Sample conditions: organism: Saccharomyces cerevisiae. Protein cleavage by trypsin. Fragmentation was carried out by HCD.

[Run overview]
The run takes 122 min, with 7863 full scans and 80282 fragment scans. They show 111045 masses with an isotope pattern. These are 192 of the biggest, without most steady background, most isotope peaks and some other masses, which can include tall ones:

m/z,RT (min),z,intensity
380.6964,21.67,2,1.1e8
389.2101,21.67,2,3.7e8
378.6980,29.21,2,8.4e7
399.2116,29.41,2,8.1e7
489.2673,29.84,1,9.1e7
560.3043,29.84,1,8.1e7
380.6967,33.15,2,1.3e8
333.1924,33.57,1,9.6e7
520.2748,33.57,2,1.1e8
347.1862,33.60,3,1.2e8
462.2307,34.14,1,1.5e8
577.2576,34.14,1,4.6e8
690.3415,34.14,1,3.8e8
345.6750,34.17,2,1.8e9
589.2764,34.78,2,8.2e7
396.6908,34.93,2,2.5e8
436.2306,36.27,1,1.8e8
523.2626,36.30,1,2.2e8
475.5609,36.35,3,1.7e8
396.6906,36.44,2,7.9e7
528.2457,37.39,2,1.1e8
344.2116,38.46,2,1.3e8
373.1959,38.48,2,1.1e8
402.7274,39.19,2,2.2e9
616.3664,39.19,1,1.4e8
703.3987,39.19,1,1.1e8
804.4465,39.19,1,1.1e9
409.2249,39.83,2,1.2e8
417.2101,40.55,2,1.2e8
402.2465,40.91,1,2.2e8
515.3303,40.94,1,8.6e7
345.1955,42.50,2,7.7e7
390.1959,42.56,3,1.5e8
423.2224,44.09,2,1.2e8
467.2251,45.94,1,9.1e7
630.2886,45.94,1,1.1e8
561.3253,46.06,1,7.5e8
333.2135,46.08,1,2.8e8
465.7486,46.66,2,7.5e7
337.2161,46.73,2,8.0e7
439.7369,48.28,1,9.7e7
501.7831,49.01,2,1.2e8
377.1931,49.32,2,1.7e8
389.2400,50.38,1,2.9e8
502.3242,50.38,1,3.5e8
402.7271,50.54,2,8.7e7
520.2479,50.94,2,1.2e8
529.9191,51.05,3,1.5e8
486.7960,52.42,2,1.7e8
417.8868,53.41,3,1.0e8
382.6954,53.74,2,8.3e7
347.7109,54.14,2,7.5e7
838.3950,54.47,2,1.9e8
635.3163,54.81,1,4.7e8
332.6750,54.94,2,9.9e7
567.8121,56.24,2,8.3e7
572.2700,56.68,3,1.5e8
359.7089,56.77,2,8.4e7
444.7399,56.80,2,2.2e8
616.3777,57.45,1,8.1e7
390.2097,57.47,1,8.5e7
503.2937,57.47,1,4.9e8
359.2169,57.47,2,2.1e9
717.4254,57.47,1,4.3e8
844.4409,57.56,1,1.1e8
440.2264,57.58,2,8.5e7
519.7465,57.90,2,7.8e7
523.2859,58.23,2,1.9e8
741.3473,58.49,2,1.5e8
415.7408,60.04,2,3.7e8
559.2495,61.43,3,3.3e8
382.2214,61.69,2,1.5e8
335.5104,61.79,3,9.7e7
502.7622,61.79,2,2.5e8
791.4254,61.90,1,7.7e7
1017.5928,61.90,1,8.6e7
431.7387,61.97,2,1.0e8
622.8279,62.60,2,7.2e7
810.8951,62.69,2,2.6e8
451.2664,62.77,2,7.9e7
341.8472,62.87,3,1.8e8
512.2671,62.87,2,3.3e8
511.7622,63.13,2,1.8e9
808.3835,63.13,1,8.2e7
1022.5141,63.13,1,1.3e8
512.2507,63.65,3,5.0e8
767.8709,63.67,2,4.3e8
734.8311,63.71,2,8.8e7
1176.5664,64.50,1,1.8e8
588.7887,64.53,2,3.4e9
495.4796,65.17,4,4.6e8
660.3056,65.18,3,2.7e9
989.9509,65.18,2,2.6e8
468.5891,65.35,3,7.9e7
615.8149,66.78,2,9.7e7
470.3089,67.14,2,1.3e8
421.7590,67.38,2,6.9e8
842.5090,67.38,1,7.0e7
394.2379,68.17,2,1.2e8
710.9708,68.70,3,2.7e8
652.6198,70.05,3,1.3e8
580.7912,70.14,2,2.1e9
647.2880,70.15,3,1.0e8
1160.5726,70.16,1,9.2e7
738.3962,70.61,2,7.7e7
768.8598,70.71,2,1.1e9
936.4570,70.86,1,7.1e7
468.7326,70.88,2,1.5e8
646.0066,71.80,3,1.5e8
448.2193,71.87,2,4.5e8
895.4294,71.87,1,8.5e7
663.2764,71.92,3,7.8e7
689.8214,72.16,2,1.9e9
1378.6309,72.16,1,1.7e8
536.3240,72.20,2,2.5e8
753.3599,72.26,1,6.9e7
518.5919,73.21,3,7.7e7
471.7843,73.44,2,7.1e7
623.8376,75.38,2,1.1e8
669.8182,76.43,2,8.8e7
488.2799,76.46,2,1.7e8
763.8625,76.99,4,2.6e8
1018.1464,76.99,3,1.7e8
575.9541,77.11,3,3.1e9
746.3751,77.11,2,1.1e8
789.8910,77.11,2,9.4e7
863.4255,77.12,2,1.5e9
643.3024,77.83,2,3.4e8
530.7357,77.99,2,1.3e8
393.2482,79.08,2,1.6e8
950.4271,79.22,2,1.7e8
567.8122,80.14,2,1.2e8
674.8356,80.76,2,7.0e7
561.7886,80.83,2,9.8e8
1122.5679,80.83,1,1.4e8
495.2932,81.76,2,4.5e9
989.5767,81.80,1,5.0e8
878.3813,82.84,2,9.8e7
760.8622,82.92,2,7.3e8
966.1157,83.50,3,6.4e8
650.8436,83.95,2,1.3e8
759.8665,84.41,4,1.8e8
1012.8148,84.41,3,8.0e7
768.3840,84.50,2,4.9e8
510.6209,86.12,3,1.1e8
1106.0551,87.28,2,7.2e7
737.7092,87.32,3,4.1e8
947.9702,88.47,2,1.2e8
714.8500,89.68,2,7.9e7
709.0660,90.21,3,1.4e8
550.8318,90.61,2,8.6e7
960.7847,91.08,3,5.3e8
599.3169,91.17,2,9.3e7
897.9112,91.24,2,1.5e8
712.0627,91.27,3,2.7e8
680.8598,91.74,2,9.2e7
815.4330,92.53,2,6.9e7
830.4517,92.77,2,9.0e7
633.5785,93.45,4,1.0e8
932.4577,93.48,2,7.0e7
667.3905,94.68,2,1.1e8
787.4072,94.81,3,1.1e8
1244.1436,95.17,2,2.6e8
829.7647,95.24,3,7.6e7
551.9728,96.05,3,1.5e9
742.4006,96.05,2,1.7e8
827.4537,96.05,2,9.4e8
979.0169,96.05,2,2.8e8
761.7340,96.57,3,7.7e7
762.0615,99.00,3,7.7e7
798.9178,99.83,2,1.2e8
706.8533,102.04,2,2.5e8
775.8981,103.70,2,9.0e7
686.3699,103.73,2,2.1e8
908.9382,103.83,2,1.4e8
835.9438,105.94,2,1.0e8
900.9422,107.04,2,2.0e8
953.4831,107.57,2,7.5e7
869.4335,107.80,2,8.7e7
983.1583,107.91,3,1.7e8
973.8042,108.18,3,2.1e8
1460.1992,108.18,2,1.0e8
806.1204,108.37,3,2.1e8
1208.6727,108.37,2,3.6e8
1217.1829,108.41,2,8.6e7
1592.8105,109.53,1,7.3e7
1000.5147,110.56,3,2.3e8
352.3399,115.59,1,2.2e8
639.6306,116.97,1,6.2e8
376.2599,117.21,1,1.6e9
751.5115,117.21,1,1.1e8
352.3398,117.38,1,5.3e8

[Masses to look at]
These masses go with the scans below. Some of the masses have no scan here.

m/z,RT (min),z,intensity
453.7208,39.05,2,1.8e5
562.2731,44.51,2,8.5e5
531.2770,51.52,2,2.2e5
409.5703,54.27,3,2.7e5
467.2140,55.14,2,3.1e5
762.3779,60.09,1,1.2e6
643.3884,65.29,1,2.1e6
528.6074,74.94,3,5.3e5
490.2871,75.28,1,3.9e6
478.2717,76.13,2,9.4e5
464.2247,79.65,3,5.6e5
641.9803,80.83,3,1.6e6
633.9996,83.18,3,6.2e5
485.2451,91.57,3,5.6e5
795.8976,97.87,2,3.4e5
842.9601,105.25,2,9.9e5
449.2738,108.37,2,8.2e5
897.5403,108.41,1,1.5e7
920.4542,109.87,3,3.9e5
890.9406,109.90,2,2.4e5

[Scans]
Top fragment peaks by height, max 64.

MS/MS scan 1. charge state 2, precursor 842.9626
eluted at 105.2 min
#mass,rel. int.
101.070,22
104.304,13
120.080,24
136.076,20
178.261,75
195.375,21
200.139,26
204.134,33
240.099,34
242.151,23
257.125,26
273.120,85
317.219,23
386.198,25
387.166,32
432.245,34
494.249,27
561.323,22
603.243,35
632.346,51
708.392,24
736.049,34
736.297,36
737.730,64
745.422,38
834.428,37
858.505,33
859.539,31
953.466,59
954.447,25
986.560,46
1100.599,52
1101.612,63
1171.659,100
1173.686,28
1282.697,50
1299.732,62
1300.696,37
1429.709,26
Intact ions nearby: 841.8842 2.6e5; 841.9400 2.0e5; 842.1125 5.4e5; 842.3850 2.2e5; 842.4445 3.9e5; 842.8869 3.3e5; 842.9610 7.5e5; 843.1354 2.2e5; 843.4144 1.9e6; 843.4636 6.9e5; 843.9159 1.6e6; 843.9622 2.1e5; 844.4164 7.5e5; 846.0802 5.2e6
Candidate sequences: {"SGQLQANGALIASLWR": 0.99}
Interpreted peaks: 101.070 -> imm(Q) | 273.120 -> b3+ | 386.198 -> b4+ | 561.323 -> y4+ | 632.346 -> y5+ | 745.422 -> y6+ | 834.428 -> precursor-NH3++ | 858.505 -> y7+ | 986.560 -> y9+ | 1100.599 -> y10+ | 1171.659 -> y11+ | 1282.697 -> y12-NH3+ | 1299.732 -> y12+

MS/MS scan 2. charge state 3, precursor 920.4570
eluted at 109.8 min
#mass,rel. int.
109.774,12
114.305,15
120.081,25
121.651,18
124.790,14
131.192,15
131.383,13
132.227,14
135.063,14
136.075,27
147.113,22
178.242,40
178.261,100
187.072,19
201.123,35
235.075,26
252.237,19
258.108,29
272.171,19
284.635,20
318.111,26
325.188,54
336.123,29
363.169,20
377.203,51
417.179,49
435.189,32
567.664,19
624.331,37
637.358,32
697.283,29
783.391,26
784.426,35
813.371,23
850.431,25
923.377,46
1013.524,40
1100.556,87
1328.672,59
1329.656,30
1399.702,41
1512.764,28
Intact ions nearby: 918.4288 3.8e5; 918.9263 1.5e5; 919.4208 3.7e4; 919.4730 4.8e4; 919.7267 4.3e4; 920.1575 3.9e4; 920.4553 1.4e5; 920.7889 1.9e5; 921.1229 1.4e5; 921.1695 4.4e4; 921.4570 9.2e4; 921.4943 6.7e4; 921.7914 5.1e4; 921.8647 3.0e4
Candidate sequences: {"SM(+15.99)TVFDPEPVQLADLSTQFFLTEK": 0.99}
Interpreted peaks: 120.081 -> imm(F) | 147.113 -> y1+ | 187.072 -> AD internal | 201.123 -> TV internal | 235.075 -> b2+ | 318.111 -> b3-H2O+ | 325.188 -> PVQ internal | 336.123 -> b3+ | 377.203 -> y3+ | 417.179 -> b4-H2O+ | 435.189 -> b4+ | 624.331 -> PVQLAD internal | 637.358 -> y5+ | 697.283 -> b6+ | 784.426 -> y6+ | 923.377 -> b8+ | 1013.524 -> y8+ | 1100.556 -> y9+ | 1328.672 -> y11+ | 1399.702 -> y12+

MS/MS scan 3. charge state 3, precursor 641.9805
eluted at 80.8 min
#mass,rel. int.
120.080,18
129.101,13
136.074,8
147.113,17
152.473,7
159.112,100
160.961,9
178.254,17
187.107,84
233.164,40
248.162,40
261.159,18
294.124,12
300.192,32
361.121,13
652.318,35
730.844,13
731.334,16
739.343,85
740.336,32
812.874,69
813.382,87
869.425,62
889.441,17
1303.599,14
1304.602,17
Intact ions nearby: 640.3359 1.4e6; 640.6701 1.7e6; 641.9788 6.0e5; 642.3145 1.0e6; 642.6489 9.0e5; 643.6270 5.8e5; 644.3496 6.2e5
Candidate sequences: {"SVLFC[+71.0371]GEIDHFKNDTK": 0.90}
Interpreted peaks: 120.080 -> imm(F) | 129.101 -> y1-H2O+ | 147.113 -> y1+ | 159.112 -> a2+ | 187.107 -> b2+ | 233.164 -> LF-CO internal | 248.162 -> y2+ | 261.159 -> LF internal | 300.192 -> b3+ | 361.121 -> C[+71.0371]GE internal | 652.318 -> y11++ | 739.343 -> y12++ | 812.874 -> y13++ | 813.382 -> y13++ M+1 | 869.425 -> y14++ | 889.441 -> y7+

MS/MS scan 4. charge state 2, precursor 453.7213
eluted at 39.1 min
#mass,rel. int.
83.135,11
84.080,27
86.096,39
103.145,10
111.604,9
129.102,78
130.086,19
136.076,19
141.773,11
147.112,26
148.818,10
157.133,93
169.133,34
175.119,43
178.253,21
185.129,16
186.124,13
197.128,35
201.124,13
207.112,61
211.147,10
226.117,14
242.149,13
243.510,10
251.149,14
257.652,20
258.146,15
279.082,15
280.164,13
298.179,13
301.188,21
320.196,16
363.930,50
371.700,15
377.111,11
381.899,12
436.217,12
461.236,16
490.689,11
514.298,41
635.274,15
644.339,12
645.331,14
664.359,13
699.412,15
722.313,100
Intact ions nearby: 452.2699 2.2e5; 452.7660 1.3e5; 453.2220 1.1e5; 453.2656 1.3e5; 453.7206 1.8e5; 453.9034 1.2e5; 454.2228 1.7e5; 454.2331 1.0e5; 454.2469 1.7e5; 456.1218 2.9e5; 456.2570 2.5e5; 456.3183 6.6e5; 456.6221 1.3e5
Candidate sequences: {"AISC[+71.0371]DAQK": 0.80, "something else": 0.20}
Interpreted peaks: 84.080 -> imm(K-NH3) | 86.096 -> imm(L/I) | 129.102 -> y1-H2O+ | 130.086 -> y1-NH3+ | 147.112 -> y1+ | 157.133 -> a2+ | 185.129 -> b2+ | 258.146 -> y2-NH3+ | 377.111 -> SC[+71.0371]D internal | 461.236 -> y4+ | 635.274 -> y5+ | 722.313 -> y6+

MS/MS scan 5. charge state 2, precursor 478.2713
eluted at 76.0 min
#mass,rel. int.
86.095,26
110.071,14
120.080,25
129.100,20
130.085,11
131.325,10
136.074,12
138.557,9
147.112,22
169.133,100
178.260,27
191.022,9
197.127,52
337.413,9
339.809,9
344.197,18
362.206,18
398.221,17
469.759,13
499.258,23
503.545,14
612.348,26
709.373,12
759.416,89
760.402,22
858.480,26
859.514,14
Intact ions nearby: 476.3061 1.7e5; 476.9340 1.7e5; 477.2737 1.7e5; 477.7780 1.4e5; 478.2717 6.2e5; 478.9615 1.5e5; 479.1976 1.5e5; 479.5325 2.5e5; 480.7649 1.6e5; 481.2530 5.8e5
Candidate sequences: {"PVFIHSQK": 0.99}
Interpreted peaks: 86.095 -> imm(L/I) | 110.071 -> imm(H) | 120.080 -> imm(F) | 129.100 -> y1-H2O+ | 130.085 -> y1-NH3+ | 147.112 -> y1+ | 169.133 -> a2+ | 197.127 -> b2+ | 344.197 -> b3+ | 362.206 -> y3+ | 398.221 -> FIH internal | 469.759 -> precursor-NH3++ | 499.258 -> y4+ | 612.348 -> y5+ | 759.416 -> y6+ | 858.480 -> y7+

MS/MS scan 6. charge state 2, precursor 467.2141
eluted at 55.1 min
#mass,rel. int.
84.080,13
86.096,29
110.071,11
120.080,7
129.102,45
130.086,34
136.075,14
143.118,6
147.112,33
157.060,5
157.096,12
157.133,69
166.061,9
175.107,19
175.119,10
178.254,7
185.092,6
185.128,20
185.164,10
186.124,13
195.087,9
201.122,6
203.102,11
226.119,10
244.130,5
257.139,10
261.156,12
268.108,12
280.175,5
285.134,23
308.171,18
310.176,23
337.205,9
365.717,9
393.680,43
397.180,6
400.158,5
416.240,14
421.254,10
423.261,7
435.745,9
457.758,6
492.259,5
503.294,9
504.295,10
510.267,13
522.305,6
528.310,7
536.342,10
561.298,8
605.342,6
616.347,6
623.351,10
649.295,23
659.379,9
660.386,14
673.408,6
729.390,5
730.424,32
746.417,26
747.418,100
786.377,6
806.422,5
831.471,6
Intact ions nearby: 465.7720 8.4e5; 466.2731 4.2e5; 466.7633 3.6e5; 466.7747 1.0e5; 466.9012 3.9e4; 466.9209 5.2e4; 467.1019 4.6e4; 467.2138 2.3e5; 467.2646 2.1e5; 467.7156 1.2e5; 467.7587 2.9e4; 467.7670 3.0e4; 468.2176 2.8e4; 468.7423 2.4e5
Candidate sequences: {"FHDSWNK": 0.98}
Interpreted peaks: 84.080 -> imm(K-NH3) | 110.071 -> imm(H) | 120.080 -> imm(F) | 129.102 -> y1-H2O+ | 130.086 -> y1-NH3+ | 147.112 -> y1+ | 244.130 -> y2-NH3+ | 257.139 -> a2+ | 261.156 -> y2+ | 285.134 -> b2+ | 393.680 -> y6++ | 400.158 -> b3+ | 649.295 -> y5+

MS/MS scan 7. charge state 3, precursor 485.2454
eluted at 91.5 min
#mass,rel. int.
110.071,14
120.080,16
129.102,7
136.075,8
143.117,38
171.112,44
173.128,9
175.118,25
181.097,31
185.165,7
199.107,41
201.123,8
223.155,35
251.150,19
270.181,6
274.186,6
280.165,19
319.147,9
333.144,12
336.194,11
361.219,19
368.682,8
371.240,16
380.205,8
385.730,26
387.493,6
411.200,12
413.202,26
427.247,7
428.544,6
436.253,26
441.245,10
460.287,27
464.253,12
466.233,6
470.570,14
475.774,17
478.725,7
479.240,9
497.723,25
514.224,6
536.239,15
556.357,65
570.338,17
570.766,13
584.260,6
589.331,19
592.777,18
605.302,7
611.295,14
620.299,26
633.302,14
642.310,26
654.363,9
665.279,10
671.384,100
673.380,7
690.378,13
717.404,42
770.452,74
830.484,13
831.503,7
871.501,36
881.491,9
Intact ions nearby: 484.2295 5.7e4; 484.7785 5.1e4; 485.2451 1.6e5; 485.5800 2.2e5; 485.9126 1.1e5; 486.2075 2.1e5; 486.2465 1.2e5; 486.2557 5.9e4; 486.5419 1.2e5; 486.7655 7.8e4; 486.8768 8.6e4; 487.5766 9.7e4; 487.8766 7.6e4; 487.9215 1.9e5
Candidate sequences: {"GIVLDEVTEVSVR, carrying a calcium ion in place of two protons (+37.947 Da) at an undetermined site": 0.90}
Interpreted peaks: 143.117 -> a2+ | 171.112 -> b2+ | 175.118 -> y1+ | 270.181 -> b3+ | 274.186 -> y2+ | 361.219 -> y3+ | 428.544 -> y11+++ | 460.287 -> y4+ | 478.725 -> y8++ | 479.240 -> precursor-H2O+++ | 536.239 -> y9++ | 584.260 -> y10-NH3++ | 589.331 -> y5+ | 592.777 -> y10++ | 633.302 -> y11-H2O++ | 642.310 -> y11++ | 665.279 -> b6+ | 690.378 -> y6+

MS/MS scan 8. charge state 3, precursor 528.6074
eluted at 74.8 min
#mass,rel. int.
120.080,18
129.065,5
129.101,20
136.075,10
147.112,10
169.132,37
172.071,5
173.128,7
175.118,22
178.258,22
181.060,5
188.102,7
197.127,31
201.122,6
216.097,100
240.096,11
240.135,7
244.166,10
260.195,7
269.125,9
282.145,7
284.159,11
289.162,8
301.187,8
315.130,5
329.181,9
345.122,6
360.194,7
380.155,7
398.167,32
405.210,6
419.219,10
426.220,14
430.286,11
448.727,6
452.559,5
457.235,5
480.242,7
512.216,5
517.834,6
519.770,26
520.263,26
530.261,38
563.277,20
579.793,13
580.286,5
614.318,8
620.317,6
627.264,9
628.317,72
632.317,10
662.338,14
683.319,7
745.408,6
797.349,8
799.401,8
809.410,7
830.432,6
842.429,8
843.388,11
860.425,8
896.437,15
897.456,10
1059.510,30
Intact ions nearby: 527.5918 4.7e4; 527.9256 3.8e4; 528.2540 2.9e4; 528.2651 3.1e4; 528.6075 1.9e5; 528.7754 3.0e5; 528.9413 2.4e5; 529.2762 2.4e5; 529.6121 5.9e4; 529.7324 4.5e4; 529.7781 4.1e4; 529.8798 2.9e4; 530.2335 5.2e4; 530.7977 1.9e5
Candidate sequences: {"TNIPVYSFVHHNR": 0.99}
Interpreted peaks: 120.080 -> imm(F) | 136.075 -> imm(Y) | 169.132 -> PV-CO internal | 175.118 -> y1+ | 188.102 -> a2+ | 197.127 -> PV internal | 216.097 -> b2+ | 282.145 -> y4++ | 289.162 -> y2+ | 301.187 -> a3+ | 329.181 -> b3+ | 398.167 -> YSF internal | 405.210 -> y6++ | 426.220 -> y3+ | 448.727 -> y7++ | 530.261 -> y8++ | 563.277 -> y4+ | 579.793 -> b10++ | 628.317 -> y10++ | 662.338 -> y5+ | 809.410 -> y6+ | 896.437 -> y7+ | 1059.510 -> y8+

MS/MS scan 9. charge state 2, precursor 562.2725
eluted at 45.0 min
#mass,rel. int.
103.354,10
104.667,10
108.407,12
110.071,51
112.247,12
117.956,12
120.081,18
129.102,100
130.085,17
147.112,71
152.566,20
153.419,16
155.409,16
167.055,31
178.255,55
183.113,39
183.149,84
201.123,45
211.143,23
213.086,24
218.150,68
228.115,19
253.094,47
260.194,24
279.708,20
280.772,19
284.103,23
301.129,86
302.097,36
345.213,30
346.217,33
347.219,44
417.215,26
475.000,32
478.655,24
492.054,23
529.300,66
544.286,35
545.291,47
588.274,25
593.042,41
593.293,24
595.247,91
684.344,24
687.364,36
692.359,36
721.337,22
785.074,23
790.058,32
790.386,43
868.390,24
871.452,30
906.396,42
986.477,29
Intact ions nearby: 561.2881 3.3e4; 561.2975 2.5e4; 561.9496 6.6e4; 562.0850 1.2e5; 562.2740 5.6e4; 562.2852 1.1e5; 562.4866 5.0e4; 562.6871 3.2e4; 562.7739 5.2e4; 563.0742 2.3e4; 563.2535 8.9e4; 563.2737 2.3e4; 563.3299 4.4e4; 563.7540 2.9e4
Candidate sequences: {"HDNEVPVDAK": 0.99}
Interpreted peaks: 110.071 -> imm(H) | 129.102 -> y1-H2O+ | 130.085 -> y1-NH3+ | 147.112 -> y1+ | 201.123 -> y2-NH3+ | 218.150 -> y2+ | 253.094 -> b2+ | 529.300 -> y5+ | 595.247 -> b5+ | 871.452 -> y8+ | 906.396 -> b8+ | 986.477 -> y9+

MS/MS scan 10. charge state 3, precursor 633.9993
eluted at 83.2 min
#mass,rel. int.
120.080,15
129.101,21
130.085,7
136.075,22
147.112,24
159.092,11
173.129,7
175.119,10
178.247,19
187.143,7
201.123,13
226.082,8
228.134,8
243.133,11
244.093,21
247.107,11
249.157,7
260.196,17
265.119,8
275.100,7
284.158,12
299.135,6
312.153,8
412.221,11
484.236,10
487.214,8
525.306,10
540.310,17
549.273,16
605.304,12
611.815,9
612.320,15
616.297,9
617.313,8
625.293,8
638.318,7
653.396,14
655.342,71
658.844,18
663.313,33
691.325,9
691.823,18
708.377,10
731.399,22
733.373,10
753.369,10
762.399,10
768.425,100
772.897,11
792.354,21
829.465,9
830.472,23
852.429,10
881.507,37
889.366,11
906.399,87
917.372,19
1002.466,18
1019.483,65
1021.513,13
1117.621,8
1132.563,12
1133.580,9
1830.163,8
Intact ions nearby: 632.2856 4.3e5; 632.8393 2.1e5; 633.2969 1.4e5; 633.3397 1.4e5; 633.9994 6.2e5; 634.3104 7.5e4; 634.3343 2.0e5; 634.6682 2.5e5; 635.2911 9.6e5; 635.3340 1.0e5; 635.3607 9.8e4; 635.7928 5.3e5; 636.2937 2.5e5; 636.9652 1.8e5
Candidate sequences: {"DLKPSNILINENC[+71.0371]DLK": 0.90}
Interpreted peaks: 129.101 -> y1-H2O+ | 130.085 -> y1-NH3+ | 147.112 -> y1+ | 201.123 -> a2+ | 226.082 -> NE-H2O internal | 228.134 -> NI internal | 244.093 -> NE internal | 260.196 -> y2+ | 299.135 -> PSN internal | 412.221 -> PSNI internal | 525.306 -> PSNIL internal | 549.273 -> y4+ | 638.318 -> b6-NH3+ | 655.342 -> b6+ | 663.313 -> y5+ | 768.425 -> b7+ | 792.354 -> y6+ | 881.507 -> b8+ | 889.366 -> y7-NH3+ | 906.399 -> y7+ | 1002.466 -> y8-NH3+ | 1019.483 -> y8+ | 1132.563 -> y9+

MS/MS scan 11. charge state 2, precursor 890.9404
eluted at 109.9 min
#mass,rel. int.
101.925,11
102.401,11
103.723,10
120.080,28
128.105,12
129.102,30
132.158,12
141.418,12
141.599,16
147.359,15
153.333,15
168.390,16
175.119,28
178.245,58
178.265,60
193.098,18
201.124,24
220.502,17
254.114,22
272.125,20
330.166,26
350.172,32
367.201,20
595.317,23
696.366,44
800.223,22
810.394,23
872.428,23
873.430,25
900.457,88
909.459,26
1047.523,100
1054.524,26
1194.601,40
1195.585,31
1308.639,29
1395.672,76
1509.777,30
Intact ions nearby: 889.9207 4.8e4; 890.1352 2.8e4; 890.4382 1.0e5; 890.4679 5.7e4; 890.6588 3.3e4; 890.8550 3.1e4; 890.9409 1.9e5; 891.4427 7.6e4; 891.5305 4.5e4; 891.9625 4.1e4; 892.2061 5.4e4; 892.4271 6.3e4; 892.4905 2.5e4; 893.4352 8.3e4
Candidate sequences: no peptide assigned

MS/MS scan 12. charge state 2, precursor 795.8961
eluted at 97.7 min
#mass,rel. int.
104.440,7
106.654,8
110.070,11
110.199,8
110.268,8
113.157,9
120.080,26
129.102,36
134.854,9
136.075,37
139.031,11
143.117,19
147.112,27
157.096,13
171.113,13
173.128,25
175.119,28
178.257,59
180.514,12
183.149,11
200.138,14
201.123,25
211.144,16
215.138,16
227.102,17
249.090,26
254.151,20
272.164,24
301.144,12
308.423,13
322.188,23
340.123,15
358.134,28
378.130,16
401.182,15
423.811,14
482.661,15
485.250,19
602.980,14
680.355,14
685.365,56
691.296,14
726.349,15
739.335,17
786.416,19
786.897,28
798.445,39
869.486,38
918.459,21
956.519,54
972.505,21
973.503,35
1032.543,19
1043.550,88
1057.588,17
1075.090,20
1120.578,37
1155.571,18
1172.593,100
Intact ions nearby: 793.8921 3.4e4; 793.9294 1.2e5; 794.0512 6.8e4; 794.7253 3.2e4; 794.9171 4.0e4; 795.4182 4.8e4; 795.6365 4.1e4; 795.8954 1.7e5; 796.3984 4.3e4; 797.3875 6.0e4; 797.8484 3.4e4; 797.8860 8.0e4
Candidate sequences: {"GITM(+15.99)ESSAISLYFR": 0.99}
Interpreted peaks: 120.080 -> imm(F) | 136.075 -> imm(Y) | 143.117 -> a2+ | 171.113 -> b2+ | 173.128 -> IS-CO internal | 175.119 -> y1+ | 201.123 -> IS internal | 215.138 -> IT internal | 249.090 -> TM(+15.99) internal | 254.151 -> b3-H2O+ | 322.188 -> y2+ | 378.130 -> TM(+15.99)E internal | 401.182 -> b4-H2O+ | 485.250 -> y3+ | 685.365 -> y5+ | 798.445 -> y6+ | 869.486 -> y7+ | 956.519 -> y8+ | 1043.550 -> y9+ | 1155.571 -> y10-NH3+ | 1172.593 -> y10+

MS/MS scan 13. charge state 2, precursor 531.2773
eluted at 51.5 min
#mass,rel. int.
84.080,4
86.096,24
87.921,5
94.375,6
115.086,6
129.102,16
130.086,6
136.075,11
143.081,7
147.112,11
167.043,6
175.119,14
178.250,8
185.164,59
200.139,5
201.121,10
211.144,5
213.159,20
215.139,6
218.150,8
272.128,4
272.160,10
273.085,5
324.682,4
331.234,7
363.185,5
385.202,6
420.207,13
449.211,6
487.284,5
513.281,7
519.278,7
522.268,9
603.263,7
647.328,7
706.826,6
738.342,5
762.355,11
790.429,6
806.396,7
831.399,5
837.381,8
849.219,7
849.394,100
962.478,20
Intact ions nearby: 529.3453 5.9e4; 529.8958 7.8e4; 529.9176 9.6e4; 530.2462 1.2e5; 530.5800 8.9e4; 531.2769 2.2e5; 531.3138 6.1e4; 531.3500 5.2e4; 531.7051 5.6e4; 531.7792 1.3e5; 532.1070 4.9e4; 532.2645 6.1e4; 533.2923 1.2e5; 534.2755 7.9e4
Candidate sequences: {"VLSDQVGSEK": 0.99}
Interpreted peaks: 84.080 -> imm(K-NH3) | 86.096 -> imm(L/I) | 129.102 -> y1-H2O+ | 130.086 -> y1-NH3+ | 147.112 -> y1+ | 185.164 -> a2+ | 201.121 -> LS internal | 213.159 -> b2+ | 363.185 -> y3+ | 420.207 -> y4+ | 519.278 -> y5+ | 522.268 -> precursor-H2O++ | 647.328 -> y6+ | 762.355 -> y7+ | 849.394 -> y8+ | 962.478 -> y9+

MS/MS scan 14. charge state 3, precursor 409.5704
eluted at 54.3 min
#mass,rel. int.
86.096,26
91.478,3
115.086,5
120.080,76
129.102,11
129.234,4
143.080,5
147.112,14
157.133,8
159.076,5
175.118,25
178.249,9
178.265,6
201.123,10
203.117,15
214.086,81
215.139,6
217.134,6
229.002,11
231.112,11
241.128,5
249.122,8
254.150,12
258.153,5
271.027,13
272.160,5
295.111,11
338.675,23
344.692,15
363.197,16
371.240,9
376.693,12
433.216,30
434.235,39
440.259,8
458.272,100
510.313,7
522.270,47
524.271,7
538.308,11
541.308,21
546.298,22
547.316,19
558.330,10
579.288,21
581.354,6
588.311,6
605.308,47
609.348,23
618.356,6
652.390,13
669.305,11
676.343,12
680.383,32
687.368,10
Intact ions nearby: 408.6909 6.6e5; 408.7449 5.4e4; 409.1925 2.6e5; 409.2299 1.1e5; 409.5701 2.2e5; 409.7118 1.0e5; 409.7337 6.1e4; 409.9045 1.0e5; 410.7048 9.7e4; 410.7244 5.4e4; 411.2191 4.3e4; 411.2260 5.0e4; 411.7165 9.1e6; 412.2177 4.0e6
Candidate sequences: {"AARPAAAALASTR": 0.99}
Interpreted peaks: 86.096 -> imm(L/I) | 115.086 -> a2+ | 143.080 -> b2+ | 175.118 -> y1+ | 254.150 -> LAS-H2O internal | 258.153 -> y2-H2O+ | 272.160 -> LAS internal | 363.197 -> y3+ | 434.235 -> y4+ | 510.313 -> a6+ | 538.308 -> b6+ | 547.316 -> y5+ | 581.354 -> a7+ | 609.348 -> b7+ | 618.356 -> y6+ | 652.390 -> a8+ | 680.383 -> b8+

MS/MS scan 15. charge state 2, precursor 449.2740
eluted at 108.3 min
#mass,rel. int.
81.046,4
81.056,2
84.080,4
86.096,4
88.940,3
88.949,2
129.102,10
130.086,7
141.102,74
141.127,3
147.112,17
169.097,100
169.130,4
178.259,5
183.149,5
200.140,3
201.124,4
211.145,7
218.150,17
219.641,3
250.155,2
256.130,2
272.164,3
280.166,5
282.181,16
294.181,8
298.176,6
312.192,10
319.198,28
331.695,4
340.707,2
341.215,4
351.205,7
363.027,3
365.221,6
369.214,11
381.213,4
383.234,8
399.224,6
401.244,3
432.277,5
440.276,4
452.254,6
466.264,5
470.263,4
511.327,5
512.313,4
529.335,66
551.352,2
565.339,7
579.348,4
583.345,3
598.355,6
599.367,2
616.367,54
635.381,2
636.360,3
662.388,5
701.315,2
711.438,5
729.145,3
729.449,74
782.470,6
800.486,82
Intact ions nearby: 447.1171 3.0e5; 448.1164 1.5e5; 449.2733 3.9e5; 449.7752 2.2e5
Candidate sequences: {"PALSPLTAK": 0.99}
Interpreted peaks: 84.080 -> imm(K-NH3) | 86.096 -> imm(L/I) | 129.102 -> y1-H2O+ | 130.086 -> y1-NH3+ | 141.102 -> a2+ | 147.112 -> y1+ | 169.097 -> b2+ | 183.149 -> PL-CO internal | 200.140 -> y2-H2O+ | 201.124 -> y2-NH3+ | 211.145 -> PL internal | 218.150 -> y2+ | 280.166 -> LSP-H2O internal | 282.181 -> b3+ | 294.181 -> PLT-H2O internal | 298.176 -> LSP internal | 312.192 -> PLT internal | 319.198 -> y3+ | 351.205 -> b4-H2O+ | 369.214 -> b4+ | 399.224 -> SPLT internal | 432.277 -> y4+ | 466.264 -> b5+ | 511.327 -> y5-H2O+ | 512.313 -> y5-NH3+ | 529.335 -> y5+ | 551.352 -> a6+ | 579.348 -> b6+ | 598.355 -> y6-H2O+ | 616.367 -> y6+ | 662.388 -> b7-H2O+ | 711.438 -> y7-H2O+ | 729.449 -> y7+ | 782.470 -> y8-H2O+ | 800.486 -> y8+

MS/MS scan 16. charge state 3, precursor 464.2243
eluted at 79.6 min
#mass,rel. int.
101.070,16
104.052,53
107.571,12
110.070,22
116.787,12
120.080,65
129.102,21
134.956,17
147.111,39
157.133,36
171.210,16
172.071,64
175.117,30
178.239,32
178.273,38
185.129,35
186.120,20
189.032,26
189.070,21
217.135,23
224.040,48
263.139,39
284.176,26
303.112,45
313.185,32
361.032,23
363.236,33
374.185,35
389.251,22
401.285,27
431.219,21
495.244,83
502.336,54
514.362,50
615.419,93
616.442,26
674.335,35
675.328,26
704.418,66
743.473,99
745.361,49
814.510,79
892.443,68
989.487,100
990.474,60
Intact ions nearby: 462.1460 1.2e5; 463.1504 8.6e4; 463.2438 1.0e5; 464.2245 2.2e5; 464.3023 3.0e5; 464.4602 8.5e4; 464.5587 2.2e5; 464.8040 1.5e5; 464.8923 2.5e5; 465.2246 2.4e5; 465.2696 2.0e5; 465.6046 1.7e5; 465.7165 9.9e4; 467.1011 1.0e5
Candidate sequences: {"MGNVPFANEFHK": 0.99}
Interpreted peaks: 104.052 -> imm(M) | 110.070 -> imm(H) | 120.080 -> imm(F) | 129.102 -> y1-H2O+ | 147.111 -> y1+ | 189.070 -> b2+ | 284.176 -> y2+ | 303.112 -> b3+ | 495.244 -> y8++ | 674.335 -> y5+ | 745.361 -> y6+ | 892.443 -> y7+ | 989.487 -> y8+

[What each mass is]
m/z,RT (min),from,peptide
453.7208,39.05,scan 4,AISC[+71.0371]DAQK (uncertain)
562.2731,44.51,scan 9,HDNEVPVDAK
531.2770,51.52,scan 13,VLSDQVGSEK
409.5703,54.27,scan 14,AARPAAAALASTR
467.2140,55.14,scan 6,FHDSWNK
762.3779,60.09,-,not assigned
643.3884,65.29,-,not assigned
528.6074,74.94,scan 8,TNIPVYSFVHHNR
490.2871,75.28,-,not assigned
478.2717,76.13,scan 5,PVFIHSQK
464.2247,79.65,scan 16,MGNVPFANEFHK
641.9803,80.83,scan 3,SVLFC[+71.0371]GEIDHFKNDTK
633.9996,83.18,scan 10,DLKPSNILINENC[+71.0371]DLK
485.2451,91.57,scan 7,"GIVLDEVTEVSVR and a calcium ion in place of two protons (+37.947 Da), position not fixed by the fragments"
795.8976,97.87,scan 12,GITM(+15.99)ESSAISLYFR
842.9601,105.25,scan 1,SGQLQANGALIASLWR
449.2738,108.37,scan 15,PALSPLTAK
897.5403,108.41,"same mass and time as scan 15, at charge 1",PALSPLTAK
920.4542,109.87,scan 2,SM(+15.99)TVFDPEPVQLADLSTQFFLTEK
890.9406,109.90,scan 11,not assigned